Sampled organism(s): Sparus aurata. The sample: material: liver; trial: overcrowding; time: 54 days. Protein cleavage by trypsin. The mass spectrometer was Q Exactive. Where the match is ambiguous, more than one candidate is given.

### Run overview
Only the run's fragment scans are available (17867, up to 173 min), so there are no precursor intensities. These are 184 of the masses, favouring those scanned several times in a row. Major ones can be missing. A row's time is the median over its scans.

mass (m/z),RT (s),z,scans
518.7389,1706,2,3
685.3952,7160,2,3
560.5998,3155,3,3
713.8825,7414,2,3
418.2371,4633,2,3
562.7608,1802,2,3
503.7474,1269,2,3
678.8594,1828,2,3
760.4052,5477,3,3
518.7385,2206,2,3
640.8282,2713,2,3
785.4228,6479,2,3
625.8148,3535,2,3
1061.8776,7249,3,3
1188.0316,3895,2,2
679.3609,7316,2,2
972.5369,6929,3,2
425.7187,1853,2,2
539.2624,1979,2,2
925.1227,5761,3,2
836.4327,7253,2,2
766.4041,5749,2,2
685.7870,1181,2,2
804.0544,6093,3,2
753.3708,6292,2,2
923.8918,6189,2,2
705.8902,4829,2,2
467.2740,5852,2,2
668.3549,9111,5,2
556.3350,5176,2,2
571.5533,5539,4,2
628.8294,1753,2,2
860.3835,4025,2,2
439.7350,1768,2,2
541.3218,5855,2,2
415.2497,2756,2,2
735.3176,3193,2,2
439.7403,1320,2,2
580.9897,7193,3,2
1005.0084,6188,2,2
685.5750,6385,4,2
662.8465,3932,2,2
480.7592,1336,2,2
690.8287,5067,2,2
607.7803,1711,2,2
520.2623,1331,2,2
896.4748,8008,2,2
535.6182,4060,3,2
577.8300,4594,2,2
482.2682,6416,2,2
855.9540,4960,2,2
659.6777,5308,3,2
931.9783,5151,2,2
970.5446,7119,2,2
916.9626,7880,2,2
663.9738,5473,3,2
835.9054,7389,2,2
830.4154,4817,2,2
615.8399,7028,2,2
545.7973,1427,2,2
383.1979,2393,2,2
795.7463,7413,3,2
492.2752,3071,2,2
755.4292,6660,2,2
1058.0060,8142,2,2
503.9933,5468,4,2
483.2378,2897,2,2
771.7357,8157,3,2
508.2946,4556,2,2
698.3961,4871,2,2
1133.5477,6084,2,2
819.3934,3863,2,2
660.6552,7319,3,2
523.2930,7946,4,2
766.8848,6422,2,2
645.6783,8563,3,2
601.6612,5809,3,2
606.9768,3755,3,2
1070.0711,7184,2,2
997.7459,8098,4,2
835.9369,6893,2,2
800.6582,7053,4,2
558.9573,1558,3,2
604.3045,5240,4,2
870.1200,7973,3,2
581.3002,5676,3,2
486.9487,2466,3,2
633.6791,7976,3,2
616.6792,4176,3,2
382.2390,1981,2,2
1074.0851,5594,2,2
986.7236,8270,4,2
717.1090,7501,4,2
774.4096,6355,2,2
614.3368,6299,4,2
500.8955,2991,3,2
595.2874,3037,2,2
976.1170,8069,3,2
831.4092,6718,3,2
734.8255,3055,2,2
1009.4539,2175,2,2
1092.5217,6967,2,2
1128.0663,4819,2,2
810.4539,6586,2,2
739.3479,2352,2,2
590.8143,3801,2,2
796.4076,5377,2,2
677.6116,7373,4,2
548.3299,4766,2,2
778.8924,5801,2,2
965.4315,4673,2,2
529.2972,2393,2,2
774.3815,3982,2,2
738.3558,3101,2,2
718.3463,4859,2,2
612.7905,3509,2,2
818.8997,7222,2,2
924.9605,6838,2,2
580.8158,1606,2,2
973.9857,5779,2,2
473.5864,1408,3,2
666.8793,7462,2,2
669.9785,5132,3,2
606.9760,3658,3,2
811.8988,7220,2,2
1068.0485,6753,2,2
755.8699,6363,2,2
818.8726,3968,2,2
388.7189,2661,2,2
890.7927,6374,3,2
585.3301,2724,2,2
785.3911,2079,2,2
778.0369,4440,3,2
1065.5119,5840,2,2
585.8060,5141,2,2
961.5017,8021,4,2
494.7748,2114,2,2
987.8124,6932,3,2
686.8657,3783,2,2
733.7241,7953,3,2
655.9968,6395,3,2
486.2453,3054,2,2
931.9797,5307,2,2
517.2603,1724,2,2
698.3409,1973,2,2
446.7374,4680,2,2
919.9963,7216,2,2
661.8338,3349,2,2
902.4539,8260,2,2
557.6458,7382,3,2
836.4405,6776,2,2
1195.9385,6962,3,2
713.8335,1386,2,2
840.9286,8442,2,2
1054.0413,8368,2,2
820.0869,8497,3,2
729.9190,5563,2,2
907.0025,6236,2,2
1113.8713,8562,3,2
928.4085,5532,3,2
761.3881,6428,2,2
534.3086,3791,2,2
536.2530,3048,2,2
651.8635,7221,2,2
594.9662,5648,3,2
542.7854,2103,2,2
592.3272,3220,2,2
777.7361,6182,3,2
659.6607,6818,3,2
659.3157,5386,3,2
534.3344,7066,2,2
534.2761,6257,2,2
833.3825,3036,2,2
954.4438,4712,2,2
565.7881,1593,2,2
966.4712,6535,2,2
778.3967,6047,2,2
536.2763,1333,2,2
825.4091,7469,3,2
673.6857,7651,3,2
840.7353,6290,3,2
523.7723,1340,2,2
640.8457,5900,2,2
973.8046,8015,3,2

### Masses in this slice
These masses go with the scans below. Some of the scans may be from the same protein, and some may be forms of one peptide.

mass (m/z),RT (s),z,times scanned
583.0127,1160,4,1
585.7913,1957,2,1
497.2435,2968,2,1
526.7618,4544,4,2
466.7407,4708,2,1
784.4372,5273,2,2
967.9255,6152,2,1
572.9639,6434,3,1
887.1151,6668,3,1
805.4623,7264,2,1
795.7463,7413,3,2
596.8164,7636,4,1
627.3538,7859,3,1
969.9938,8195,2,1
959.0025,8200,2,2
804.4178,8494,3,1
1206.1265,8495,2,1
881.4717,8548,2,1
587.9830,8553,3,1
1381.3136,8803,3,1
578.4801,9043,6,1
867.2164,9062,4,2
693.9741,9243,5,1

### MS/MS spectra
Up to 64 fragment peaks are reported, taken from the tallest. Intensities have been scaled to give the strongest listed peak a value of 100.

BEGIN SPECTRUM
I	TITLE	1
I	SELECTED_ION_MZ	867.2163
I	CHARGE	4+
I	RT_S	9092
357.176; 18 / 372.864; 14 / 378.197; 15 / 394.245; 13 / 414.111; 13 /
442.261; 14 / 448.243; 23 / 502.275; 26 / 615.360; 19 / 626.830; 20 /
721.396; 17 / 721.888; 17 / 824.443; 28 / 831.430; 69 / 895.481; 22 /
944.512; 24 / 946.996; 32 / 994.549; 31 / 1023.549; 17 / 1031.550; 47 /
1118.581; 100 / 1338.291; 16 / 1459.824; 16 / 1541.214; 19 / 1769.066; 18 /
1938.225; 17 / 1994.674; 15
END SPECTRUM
Peptide: KHGSVIMAAVGEAIGKIDDLTGALSSLSELHAFK
Probability correct: 0.90
Could also be: none
From: Alpha-2 globin (Q19LH2)
Identified fragments:
int AVGE	357.176
b9^2	448.243
y4	502.275
y5	615.360
y14-18^2	721.888
b8	824.443
y7	831.430
b9	895.481
y8	944.512
b19^2	946.996
b10	994.549
y9	1031.550
y10	1118.581

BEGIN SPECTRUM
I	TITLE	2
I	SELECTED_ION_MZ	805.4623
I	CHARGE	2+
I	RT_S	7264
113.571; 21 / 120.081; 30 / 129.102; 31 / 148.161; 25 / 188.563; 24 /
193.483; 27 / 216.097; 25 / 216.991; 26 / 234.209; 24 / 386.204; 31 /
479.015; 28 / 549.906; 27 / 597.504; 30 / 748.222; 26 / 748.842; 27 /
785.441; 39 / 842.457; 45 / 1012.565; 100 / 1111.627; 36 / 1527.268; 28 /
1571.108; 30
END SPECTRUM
Peptide: ASGVALVGIGPEELGLK
Probability correct: 0.90
Could also be: none
From: Prostamide/prostaglandin F synthase (prxl2b, A0A671W319)
Identified fragments:
y1-18	129.102
b3	216.097
b5	386.204
y7	785.441
y8	842.457
y10	1012.565
y11	1111.627

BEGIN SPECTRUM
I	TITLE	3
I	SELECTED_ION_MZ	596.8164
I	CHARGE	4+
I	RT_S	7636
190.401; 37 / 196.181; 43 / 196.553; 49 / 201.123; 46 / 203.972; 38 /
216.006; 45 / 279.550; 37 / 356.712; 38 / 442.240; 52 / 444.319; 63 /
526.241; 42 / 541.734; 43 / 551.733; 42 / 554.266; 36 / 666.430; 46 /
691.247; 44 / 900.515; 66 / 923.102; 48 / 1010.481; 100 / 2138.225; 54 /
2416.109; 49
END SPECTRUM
Peptide: VFTHPQWNPYTINNDIALIK
Probability correct: 0.60
Could also be: none
From: chymotrypsin (Q4QY74), if the peptide is right
Identified fragments:
y8-17^2	442.240
y4	444.319
int PQWN	526.241
b9^2	554.266
y8	900.515
b8	1010.481

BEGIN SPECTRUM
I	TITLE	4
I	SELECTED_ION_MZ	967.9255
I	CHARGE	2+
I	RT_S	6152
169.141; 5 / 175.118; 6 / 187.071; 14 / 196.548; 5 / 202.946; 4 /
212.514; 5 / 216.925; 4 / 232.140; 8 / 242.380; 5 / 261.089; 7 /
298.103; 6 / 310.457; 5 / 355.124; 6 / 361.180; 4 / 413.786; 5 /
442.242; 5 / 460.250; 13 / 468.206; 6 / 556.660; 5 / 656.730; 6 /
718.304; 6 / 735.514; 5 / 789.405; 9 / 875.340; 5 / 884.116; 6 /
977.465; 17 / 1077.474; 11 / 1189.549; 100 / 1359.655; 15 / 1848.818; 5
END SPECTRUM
Peptide: MEEGEGLPDGMTLDVEGR
Probability correct: 0.99
Could also be: none
From: Regucalcin (RGN, A0A671YSJ5)
Identified fragments:
y1	175.118
int EG	187.071
y2	232.140
b2	261.089
y3	361.180
y4-18	442.242
y4	460.250
y7	789.405
y9	977.465
y11	1189.549
y13	1359.655

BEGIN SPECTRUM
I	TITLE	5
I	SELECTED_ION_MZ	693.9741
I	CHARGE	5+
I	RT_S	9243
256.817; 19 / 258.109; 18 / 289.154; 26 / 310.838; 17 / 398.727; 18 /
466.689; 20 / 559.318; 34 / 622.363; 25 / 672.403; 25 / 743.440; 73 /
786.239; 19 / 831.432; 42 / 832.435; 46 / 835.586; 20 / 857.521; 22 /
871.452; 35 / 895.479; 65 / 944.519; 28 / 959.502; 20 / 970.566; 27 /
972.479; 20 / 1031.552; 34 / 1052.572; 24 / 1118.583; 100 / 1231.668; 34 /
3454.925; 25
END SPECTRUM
The same neutral mass as scan 1, in a different charge state, but 3 min later. The peaks in common include that scan's b9, y7, y8, y9 and y10.
Peptide: KHGSVIMAAVGEAIGKIDDLTGALSSLSELHAFK
Probability correct: 0.60
Could also be: none
From: Alpha-2 globin (Q19LH2), if the peptide is right
Identified fragments:
int GEA	258.109
b6	622.363
y7	831.432
b9	895.479
y8	944.519
y9	1031.552
y10	1118.583
y11	1231.668

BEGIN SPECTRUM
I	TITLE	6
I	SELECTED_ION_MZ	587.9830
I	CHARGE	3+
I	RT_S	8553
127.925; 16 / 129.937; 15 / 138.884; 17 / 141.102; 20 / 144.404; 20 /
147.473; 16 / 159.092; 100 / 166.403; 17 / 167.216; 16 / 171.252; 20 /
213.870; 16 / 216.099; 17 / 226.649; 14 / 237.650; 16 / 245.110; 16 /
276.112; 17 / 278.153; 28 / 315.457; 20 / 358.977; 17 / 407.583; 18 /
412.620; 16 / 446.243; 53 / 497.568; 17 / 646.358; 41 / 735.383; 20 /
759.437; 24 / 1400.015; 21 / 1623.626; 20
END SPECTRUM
Peptide: IFNTNNLWISLPAMK
Probability correct: 0.90
Could also be: none
From: UTP--glucose-1-phosphate uridylyltransferase (UGP2, A0A671WT44)
Identified fragments:
imm(W)	159.092
y2	278.153
y4	446.243
y6	646.358
y7	759.437

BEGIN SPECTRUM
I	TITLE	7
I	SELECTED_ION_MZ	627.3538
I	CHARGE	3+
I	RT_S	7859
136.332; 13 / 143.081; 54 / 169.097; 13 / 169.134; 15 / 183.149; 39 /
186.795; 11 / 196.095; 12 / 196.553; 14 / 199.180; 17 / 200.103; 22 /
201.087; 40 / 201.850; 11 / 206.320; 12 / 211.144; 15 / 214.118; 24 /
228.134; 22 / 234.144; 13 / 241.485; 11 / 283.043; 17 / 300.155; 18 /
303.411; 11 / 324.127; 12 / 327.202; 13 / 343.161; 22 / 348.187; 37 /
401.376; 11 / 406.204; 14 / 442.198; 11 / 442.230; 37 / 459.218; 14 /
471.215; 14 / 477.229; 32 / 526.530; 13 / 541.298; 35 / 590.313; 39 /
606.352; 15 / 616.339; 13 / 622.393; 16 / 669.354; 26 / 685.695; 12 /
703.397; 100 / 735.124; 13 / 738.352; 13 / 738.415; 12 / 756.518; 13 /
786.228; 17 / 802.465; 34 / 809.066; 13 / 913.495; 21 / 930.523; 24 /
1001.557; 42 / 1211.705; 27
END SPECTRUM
Peptide: AAAEVVQPLAQVLLENSK
Probability correct: 0.99
Could also be: none
From: Cysteine--tRNA ligase, cytoplasmic (CARS1, A0A671X7Q2)
Identified fragments:
b2	143.081
int PL-28	183.149
int AQ	200.103
int AE	201.087
int PL	211.144
b3	214.118
int VQ	228.134
y2	234.144
int AEV	300.155
int VVQ	327.202
b4	343.161
y3	348.187
b5	442.230
y4-18	459.218
y4	477.229
b6	541.298
y5	590.313
y11^2	606.352
int PLAQVL	622.393
b7	669.354
y6	703.397
y7	802.465
y8-17	913.495
y8	930.523
y9	1001.557
y11	1211.705

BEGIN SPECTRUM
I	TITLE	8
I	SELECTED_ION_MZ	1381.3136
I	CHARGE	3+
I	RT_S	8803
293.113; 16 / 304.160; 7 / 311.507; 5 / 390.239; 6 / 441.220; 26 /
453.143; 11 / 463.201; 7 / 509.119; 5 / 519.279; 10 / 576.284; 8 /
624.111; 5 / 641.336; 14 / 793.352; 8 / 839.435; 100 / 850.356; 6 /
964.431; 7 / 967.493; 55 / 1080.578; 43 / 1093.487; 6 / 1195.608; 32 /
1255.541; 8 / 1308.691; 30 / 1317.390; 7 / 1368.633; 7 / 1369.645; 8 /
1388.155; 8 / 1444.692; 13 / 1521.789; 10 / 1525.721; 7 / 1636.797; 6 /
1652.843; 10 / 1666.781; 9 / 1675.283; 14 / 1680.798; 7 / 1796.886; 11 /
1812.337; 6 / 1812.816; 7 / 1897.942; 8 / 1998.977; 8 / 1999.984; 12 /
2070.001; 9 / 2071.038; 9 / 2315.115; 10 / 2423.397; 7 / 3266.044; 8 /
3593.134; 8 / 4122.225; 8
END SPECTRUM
Peptide: LLYEC(cam)NPMAYIMEQAGGMATTGSMNVLDIQPTSIHER
Probability correct: 0.99
Could also be: none
From: Fructose-1,6-bisphosphatase 1 (fbp1b, A0A671VE97)
Identified fragments:
int YE	293.113
y2	304.160
b3	390.239
y3	441.220
int YEC(cam)	453.143
int PMAY	463.201
b4	519.279
int PMAYI	576.284
y5	641.336
b6	793.352
y7	839.435
y8	967.493
y9	1080.578
y10	1195.608
b10	1255.541
y11	1308.691
b11	1368.633
b11 M+1	1369.645
y13	1521.789
y28^2	1525.721
y14	1652.843
y31-17^2	1666.781
y31^2	1675.283
y16	1796.886
y33^2	1812.337
y17	1897.942
y18	1998.977
y18 M+1	1999.984
y19	2070.001
y22	2315.115

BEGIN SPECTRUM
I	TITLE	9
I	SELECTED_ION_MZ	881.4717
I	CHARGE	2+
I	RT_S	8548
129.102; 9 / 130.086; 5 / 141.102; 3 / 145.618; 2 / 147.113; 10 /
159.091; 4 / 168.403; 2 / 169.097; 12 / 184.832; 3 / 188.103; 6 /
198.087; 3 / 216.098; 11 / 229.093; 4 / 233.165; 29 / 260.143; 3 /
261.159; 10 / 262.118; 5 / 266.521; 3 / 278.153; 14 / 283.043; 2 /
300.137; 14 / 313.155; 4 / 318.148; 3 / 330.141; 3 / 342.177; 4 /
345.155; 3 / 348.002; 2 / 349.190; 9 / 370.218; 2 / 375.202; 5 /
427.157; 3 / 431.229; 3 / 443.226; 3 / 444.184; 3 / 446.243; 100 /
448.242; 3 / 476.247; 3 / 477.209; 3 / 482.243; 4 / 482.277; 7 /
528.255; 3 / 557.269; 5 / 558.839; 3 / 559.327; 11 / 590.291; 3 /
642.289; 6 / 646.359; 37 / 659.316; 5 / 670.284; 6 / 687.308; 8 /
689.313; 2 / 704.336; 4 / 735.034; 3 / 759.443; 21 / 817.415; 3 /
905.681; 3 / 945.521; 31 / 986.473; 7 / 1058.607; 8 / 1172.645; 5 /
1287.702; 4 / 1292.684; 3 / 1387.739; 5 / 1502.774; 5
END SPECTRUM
The same neutral mass as scan 6, in a different charge state and at about the same time. Recurring here: scan 6's y2, y4, y6 and y7.
Peptide: IFNTNNLWISLPAMK
Probability correct: 0.99
Could also be: none
From: UTP--glucose-1-phosphate uridylyltransferase (UGP2, A0A671WT44)
Identified fragments:
y1-18	129.102
y1-17	130.086
int PA-28	141.102
y1	147.113
imm(W)	159.091
int PA	169.097
int NT-28	188.103
int NT-18	198.087
int NT	216.098
int NN	229.093
a2	233.165
y2-18	260.143
b2	261.159
int FN	262.118
y2	278.153
int PAM	300.137
int NTN	330.141
int NNL	342.177
y3	349.190
b3	375.202
int TNNL	443.226
int NTNN	444.184
y4	446.243
b4	476.247
int FNTN	477.209
int NNLW	528.255
y5	559.327
b5	590.291
y6	646.359
b6-17	687.308
b6	704.336
y7	759.443
b7	817.415
y8	945.521
b8-17	986.473
y9	1058.607
y10	1172.645
y12	1387.739

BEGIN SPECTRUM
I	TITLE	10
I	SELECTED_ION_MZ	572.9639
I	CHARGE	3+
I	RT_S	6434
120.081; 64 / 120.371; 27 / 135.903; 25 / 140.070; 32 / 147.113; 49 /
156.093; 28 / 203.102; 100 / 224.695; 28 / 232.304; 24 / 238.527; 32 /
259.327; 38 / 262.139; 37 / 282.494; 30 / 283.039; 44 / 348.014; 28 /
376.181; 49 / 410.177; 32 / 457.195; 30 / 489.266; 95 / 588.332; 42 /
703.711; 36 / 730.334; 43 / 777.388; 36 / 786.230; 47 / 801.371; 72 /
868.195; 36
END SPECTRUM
Peptide: TEDLRDAINTVINDK
Probability correct: 0.99
Could also be: none
From: a variant or close relative of UDP-glucuronosyltransferase (LOC115582280, A0A671U3P6)
Identified fragments:
y1	147.113
a2	203.102
y2	262.139
y3	376.181
y4	489.266
y5	588.332
b6	730.334
b7	801.371

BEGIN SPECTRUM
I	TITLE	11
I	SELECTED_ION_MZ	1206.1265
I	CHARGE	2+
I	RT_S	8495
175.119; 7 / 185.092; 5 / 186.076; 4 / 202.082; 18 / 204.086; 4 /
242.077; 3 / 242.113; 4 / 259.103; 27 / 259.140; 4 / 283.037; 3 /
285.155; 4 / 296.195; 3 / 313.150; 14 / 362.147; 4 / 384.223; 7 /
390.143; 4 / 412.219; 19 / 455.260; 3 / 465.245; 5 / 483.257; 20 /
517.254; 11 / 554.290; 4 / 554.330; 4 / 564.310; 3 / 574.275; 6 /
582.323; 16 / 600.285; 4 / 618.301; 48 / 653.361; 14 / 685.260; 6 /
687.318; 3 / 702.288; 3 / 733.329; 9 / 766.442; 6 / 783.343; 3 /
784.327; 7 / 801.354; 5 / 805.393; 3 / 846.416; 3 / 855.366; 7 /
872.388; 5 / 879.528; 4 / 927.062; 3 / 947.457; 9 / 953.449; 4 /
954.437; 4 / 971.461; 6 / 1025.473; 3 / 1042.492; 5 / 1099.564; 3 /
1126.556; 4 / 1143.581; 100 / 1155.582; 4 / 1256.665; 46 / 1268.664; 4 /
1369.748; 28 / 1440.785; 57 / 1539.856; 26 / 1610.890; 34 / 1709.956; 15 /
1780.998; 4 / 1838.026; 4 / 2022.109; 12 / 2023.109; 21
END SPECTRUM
Peptide: NSGMPSGAVAVAILPVTLDTPMNR
Probability correct: 0.99
Could also be: none
From: Dihydropteridine reductase (QDPR, A0A671W1N9)
Identified fragments:
y1	175.119
int PS	185.092
b2	202.082
b3-17	242.077
int PSG	242.113
b3	259.103
int PSGA	313.150
a4	362.147
b4	390.143
int PSGAV	412.219
int PSGAVA	483.257
y4	517.254
y5-18	600.285
y5	618.301
b8-17	685.260
b8	702.288
y6	733.329
b9-18	783.343
b9-17	784.327
b9	801.354
y7	846.416
b10-17	855.366
b10	872.388
y8	947.457
b11-18	953.449
b11-17	954.437
b11	971.461
b12-17	1025.473
b12	1042.492
y10-17	1126.556
y10	1143.581
b13	1155.582
y11	1256.665
b14	1268.664
y12	1369.748
y13	1440.785
y14	1539.856
y15	1610.890
y16	1709.956
y17	1780.998
y18	1838.026
y20	2022.109
y20 M+1	2023.109

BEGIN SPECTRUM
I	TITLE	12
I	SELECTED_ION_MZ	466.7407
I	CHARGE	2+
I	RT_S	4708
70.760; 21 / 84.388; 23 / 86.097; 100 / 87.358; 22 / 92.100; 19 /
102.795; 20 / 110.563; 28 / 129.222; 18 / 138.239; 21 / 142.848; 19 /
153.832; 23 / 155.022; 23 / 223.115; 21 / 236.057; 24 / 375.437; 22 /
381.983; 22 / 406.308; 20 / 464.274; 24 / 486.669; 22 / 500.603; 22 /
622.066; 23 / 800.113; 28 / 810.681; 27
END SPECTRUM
Peptide: none found

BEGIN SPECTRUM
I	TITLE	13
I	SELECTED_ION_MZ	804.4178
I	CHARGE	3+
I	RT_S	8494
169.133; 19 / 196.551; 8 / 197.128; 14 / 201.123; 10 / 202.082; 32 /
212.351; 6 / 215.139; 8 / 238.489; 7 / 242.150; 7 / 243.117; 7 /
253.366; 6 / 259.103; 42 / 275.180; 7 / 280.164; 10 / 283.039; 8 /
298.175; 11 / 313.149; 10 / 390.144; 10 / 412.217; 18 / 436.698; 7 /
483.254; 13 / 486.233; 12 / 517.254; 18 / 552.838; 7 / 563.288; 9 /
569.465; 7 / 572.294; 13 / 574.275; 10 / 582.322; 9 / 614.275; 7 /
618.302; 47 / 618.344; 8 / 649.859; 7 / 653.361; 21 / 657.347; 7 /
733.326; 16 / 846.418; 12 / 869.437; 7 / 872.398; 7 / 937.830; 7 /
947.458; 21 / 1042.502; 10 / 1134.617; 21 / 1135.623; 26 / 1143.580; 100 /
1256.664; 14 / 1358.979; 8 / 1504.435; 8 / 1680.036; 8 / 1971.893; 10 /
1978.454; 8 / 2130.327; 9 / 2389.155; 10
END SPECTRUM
The same neutral mass as scan 11, in a different charge state and at about the same time. Recurring here: that scan's b12, y4, y5, y6, y7, y8, y10 and y11.
Peptide: NSGMPSGAVAVAILPVTLDTPMNR
Probability correct: 0.99
Could also be: none
From: Dihydropteridine reductase (QDPR, A0A671W1N9)
Identified fragments:
int PV-28	169.133
int PV	197.128
int VT	201.123
b2	202.082
int TL	215.139
int AVA	242.150
b3	259.103
int PVT-18	280.164
int PVT	298.175
int PSGA	313.149
b4	390.144
int PSGAV	412.217
int PSGAVA	483.254
y4	517.254
y10-18^2	563.288
y10^2	572.294
y5	618.302
y6	733.326
y7	846.418
b10	872.398
y8	947.458
b12	1042.502
y10	1143.580
y11	1256.664

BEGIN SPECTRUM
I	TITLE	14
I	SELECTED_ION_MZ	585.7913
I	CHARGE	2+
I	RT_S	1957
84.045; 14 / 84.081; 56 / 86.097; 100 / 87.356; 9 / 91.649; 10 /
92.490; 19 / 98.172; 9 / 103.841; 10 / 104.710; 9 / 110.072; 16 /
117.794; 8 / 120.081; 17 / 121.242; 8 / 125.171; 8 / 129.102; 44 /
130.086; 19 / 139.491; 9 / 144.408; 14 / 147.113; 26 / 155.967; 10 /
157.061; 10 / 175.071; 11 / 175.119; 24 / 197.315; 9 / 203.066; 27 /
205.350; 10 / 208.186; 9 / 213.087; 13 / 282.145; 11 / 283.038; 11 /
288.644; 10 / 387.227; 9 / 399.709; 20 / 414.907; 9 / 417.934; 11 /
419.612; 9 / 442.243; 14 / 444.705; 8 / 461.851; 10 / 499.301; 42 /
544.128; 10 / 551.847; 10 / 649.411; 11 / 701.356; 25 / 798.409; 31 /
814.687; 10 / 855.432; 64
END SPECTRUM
Peptide: SDLGPDSPQVR
Probability correct: 0.99
Could also be: none
From: Alpha-2 globin (Q19LH2)
Identified fragments:
imm(Q-17)	84.045
imm(L/I)	86.097
a2	175.071
y1	175.119
b2	203.066
int PD	213.087
y7^2	399.709
y4	499.301
y6	701.356
y7	798.409
y8	855.432

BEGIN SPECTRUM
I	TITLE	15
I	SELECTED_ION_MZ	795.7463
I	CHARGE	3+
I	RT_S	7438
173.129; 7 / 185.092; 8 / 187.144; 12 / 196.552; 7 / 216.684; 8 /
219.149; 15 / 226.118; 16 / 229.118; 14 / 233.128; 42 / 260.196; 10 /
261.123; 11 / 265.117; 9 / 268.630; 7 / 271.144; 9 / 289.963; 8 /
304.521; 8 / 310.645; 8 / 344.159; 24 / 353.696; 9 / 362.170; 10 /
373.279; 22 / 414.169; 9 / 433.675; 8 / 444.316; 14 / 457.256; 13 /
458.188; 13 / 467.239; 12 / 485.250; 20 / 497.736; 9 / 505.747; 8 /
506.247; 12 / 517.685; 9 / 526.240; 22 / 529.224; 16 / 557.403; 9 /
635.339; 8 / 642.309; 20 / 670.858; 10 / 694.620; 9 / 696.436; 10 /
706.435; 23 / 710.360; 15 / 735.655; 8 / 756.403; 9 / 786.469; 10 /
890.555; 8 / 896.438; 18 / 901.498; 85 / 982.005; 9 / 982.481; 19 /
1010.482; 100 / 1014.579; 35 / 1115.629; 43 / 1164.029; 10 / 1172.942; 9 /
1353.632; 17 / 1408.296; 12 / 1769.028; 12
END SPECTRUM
Peptide: VFTHPQWNPYTIN(deam)NDIALIK
Probability correct: 0.95
Could also be: none
From: chymotrypsin (Q4QY74)
Identified fragments:
y3^2	187.144
a2	219.149
int PQ	226.118
int IN(deam)	229.118
int PY-28	233.128
y2	260.196
int PY	261.123
int YT	265.117
int PYT-18	344.159
int PYT	362.170
y3	373.279
y4	444.316
a4	457.256
int IN(deam)ND	458.188
b4-18	467.239
b4	485.250
b8^2	505.747
int PQWN	526.240
y5	557.403
b6	710.360
y7	786.469
b7	896.438
y8	901.498
a8	982.481
b8	1010.482
y9	1014.579
y10	1115.629
b11-18	1353.632

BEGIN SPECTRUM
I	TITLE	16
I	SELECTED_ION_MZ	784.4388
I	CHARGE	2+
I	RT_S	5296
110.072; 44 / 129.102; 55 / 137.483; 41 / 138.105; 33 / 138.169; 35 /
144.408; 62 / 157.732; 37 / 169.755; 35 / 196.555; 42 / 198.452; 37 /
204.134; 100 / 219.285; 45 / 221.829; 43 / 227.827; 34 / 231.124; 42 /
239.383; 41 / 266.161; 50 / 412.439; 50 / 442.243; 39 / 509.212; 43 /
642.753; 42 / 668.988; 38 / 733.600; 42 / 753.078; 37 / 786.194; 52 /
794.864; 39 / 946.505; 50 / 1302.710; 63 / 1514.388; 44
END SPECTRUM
Peptide: KHGSVIMAAVGEAIGK
Probability correct: 0.60
Could also be: none
From: Alpha-2 globin (Q19LH2), if the peptide is right
Identified fragments:
imm(H)	110.072
y1-18	129.102
y2	204.134
b2	266.161
y10	946.505
y14	1302.710

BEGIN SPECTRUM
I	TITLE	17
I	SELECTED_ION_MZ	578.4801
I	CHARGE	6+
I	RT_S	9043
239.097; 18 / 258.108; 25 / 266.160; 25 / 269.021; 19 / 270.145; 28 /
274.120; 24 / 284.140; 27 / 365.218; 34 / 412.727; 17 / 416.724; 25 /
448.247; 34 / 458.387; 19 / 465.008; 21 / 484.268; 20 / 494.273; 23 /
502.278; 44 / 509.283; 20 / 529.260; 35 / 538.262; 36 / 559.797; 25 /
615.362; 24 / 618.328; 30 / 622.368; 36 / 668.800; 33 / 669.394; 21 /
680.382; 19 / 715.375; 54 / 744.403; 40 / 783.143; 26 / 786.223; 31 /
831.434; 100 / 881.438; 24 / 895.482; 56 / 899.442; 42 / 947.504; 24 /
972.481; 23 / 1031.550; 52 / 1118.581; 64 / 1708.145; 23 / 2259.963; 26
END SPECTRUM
The same neutral mass as scan 1, in a different charge state. Recurring here: that scan's b9, b9^2, y4, y5, y7, y9 and y10.
Peptide: KHGSVIMAAVGEAIGKIDDLTGALSSLSELHAFK
Probability correct: 0.90
Could also be: none
From: Alpha-2 globin (Q19LH2)
Identified fragments:
int GEA	258.108
b2	266.160
int MAA	274.120
y3	365.218
b8^2	412.727
b9^2	448.247
y4-18	484.268
y4	502.278
b5	509.283
y10^2	559.797
y5	615.362
b6	622.368
y6	744.403
y7	831.434
b9	895.482
y9	1031.550
y10	1118.581

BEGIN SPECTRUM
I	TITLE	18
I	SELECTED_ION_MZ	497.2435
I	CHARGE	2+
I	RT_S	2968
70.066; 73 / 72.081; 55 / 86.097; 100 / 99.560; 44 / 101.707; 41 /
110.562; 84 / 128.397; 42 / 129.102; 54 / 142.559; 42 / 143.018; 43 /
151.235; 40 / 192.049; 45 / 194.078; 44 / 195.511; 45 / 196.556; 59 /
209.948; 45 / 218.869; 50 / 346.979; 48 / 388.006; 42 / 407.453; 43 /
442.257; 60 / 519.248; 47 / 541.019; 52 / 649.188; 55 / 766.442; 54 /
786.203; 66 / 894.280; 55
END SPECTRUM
Peptide: KSC(cam)VEQSR
Probability correct: 0.60
Could also be: none
From: Centrosomal protein 126 (cep126, A0A671XZ83), if the peptide is right
Identified fragments:
imm(V)	72.081
y4	519.248

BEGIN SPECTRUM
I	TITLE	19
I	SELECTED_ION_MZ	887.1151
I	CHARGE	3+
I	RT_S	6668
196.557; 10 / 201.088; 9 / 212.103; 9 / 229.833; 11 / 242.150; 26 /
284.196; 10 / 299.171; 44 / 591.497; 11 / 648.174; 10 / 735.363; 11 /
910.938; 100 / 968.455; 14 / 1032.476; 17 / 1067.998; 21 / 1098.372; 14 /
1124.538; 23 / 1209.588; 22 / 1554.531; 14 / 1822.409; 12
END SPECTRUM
Peptide: LQGILAQDPNPEFRPESANPFYR
Probability correct: 0.90
Could also be: none
From: Selenoprotein J (selenoj, A0A671Y2R8)
Identified fragments:
int PN	212.103
b2	242.150
int GIL	284.196
b3	299.171
y15^2	910.938
y16^2	968.455
y17^2	1032.476
y18^2	1067.998
y19^2	1124.538
y21^2	1209.588

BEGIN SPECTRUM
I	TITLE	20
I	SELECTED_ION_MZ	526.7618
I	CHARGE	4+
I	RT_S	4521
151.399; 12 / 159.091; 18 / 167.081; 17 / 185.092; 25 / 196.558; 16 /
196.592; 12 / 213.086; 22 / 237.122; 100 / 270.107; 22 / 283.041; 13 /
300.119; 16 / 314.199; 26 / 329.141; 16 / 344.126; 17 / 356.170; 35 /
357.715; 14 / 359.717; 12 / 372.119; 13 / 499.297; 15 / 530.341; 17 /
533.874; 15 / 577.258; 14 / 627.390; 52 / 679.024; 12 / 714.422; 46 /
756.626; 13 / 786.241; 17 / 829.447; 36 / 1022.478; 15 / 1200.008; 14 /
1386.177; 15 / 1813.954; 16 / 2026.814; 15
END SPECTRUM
Peptide: TYFAHWSDLGPDSPQVRK
Probability correct: 0.60
Could also be: none
From: Alpha-2 globin (Q19LH2), if the peptide is right
Identified fragments:
imm(W)	159.091
int SP-18	167.081
int SP	185.092
int PD	213.086
a2	237.122
int GPD	270.107
int PDS	300.119
y5^2	314.199
int FAH	356.170
y6^2	357.715
y4	530.341
y5	627.390
y6	714.422
y7	829.447

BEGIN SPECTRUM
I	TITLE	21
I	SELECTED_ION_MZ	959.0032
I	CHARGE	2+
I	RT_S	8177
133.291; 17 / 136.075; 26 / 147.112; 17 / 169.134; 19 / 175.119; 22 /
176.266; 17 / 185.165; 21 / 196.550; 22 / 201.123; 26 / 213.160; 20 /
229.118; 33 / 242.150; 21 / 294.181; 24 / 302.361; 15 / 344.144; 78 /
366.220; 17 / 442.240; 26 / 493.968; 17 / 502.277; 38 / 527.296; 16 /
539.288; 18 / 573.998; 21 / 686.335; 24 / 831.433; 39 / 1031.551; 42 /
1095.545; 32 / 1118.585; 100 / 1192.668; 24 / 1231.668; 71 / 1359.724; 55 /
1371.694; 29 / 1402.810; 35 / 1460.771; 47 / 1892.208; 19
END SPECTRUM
Relative to scan 1, this peptide measures about 1548.84 Da lighter. The peaks in common include that scan's y4, y7, y9 and y10.
Peptide: IDDLTGALSSLSELHAFK
Probability correct: 0.99
Could also be: none
From: Alpha-2 globin (Q19LH2)
Identified fragments:
y1	147.112
a2	201.123
b2	229.118
int GAL	242.150
y2	294.181
b3	344.144
y4	502.277
b7	686.335
y7	831.433
y9	1031.551
y10	1118.585
y11	1231.668
y13	1359.724
y14	1460.771

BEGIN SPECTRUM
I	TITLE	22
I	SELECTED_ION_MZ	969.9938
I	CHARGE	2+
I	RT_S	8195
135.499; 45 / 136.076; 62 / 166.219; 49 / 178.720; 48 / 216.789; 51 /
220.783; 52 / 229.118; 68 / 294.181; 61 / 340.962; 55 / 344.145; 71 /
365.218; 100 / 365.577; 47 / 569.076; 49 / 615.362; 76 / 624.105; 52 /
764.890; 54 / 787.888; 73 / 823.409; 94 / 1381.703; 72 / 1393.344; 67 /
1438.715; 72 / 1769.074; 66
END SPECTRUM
Peptide: IDDLTGALSSLSELHAFK + a sodium ion in place of a proton (+21.982 Da) (site open)
Probability correct: 0.40
Could also be: none
From: Alpha-2 globin (Q19LH2), if the peptide is right
Identified fragments:
b2	229.118
y2	294.181
b3	344.145
y3	365.218
y5	615.362
b15^2	787.888
b16^2	823.409
y13	1381.703

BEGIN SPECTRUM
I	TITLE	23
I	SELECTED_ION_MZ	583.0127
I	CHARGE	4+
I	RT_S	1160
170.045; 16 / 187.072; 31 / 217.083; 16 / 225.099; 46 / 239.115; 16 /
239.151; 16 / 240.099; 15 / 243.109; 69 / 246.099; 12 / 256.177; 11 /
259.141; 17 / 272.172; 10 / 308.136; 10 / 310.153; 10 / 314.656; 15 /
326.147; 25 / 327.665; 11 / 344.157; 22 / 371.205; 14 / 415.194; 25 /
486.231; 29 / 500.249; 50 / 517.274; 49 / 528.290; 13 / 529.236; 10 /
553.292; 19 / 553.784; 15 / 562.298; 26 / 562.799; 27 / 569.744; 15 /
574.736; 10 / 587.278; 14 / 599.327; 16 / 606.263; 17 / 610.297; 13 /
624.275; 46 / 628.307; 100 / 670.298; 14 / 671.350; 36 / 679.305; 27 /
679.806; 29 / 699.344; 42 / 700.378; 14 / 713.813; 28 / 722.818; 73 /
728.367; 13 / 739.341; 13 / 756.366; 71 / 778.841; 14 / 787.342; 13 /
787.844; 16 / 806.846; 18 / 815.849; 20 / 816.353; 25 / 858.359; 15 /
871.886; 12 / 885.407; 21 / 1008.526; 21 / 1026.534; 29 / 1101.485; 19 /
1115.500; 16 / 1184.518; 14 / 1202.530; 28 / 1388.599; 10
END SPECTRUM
Peptide: VRDEQAGESGSRPEEDTAATHS
Probability correct: 0.99
Could also be: none
From: Ubiquinone biosynthesis O-methyltransferase, mitochondrial (COQ3, A0A671VZA6)
Identified fragments:
int GE	187.072
int ES	217.083
y2-18	225.099
int TH	239.115
b2-17	239.151
y2	243.109
b2	256.177
int ATH	310.153
b5^2	314.656
y3-18	326.147
y3	344.157
b3	371.205
y4	415.194
y5	486.231
b4	500.249
int RDEQ	529.236
y6	587.278
b5-18	610.297
b5	628.307
y13-18^2	670.298
a6	671.350
y13^2	679.305
y13^2 M+1	679.806
b6	699.344
y14-18^2	713.813
y14^2	722.818
a7	728.367
b7-17	739.341
b7	756.366
y15^2	787.342
y15^2 M+1	787.844
y16-18^2	806.846
y16^2	815.849
y16^2 M+1	816.353
b16^2	871.886
b8	885.407
Probably co-isolated: HSTPSNPPTQTAQQPR/3 at m/z 582.96, with y2 272.172, y4 528.290, y5 599.327, b6 624.275, y6 700.378, y9 1026.534

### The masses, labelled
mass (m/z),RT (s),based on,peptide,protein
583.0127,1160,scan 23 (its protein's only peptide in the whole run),VRDEQAGESGSRPEEDTAATHS,COQ3 (rests on one peptide)
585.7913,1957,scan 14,SDLGPDSPQVR,Alpha-2 globin (Q19LH2)
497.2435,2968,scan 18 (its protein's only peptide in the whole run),KSC(cam)VEQSR (uncertain),"cep126, if the peptide is right (rests on one peptide)"
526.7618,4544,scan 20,TYFAHWSDLGPDSPQVRK (uncertain),"Alpha-2 globin (Q19LH2), if the peptide is right"
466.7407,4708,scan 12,no label,-
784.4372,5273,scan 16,KHGSVIMAAVGEAIGK (uncertain),"Alpha-2 globin (Q19LH2), if the peptide is right"
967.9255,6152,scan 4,MEEGEGLPDGMTLDVEGR,RGN
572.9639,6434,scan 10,TEDLRDAINTVINDK,a variant or close relative of UDP-glucuronosyltransferase (A0A671U3P6)
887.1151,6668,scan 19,LQGILAQDPNPEFRPESANPFYR,selenoj
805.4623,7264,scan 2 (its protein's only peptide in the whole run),ASGVALVGIGPEELGLK,prxl2b (rests on one peptide)
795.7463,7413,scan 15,VFTHPQWNPYTIN(deam)NDIALIK,chymotrypsin (Q4QY74)
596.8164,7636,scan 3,VFTHPQWNPYTINNDIALIK (uncertain),"chymotrypsin (Q4QY74), if the peptide is right"
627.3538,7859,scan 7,AAAEVVQPLAQVLLENSK,CARS1
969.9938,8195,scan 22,IDDLTGALSSLSELHAFK with a sodium ion in place of a proton (+21.982 Da) (unlocalised) (only a guess),"Alpha-2 globin (Q19LH2), if the peptide is right"
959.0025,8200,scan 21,IDDLTGALSSLSELHAFK,Alpha-2 globin (Q19LH2)
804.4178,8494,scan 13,NSGMPSGAVAVAILPVTLDTPMNR,QDPR
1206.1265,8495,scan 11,NSGMPSGAVAVAILPVTLDTPMNR,QDPR
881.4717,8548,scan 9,IFNTNNLWISLPAMK,UGP2
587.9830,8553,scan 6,IFNTNNLWISLPAMK,UGP2
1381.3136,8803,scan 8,LLYEC(cam)NPMAYIMEQAGGMATTGSMNVLDIQPTSIHER,fbp1b
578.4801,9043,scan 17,KHGSVIMAAVGEAIGKIDDLTGALSSLSELHAFK,Alpha-2 globin (Q19LH2)
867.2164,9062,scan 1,KHGSVIMAAVGEAIGKIDDLTGALSSLSELHAFK,Alpha-2 globin (Q19LH2)
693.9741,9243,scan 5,KHGSVIMAAVGEAIGKIDDLTGALSSLSELHAFK (uncertain),"Alpha-2 globin (Q19LH2), if the peptide is right"

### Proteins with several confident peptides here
- Scans 1, 14, 17 and 21: 3 peptides of Alpha-2 globin (Q19LH2). These scans cover residues 48-92 of its 143 residues. Scans 5, 16, 20 and 22 may belong here too.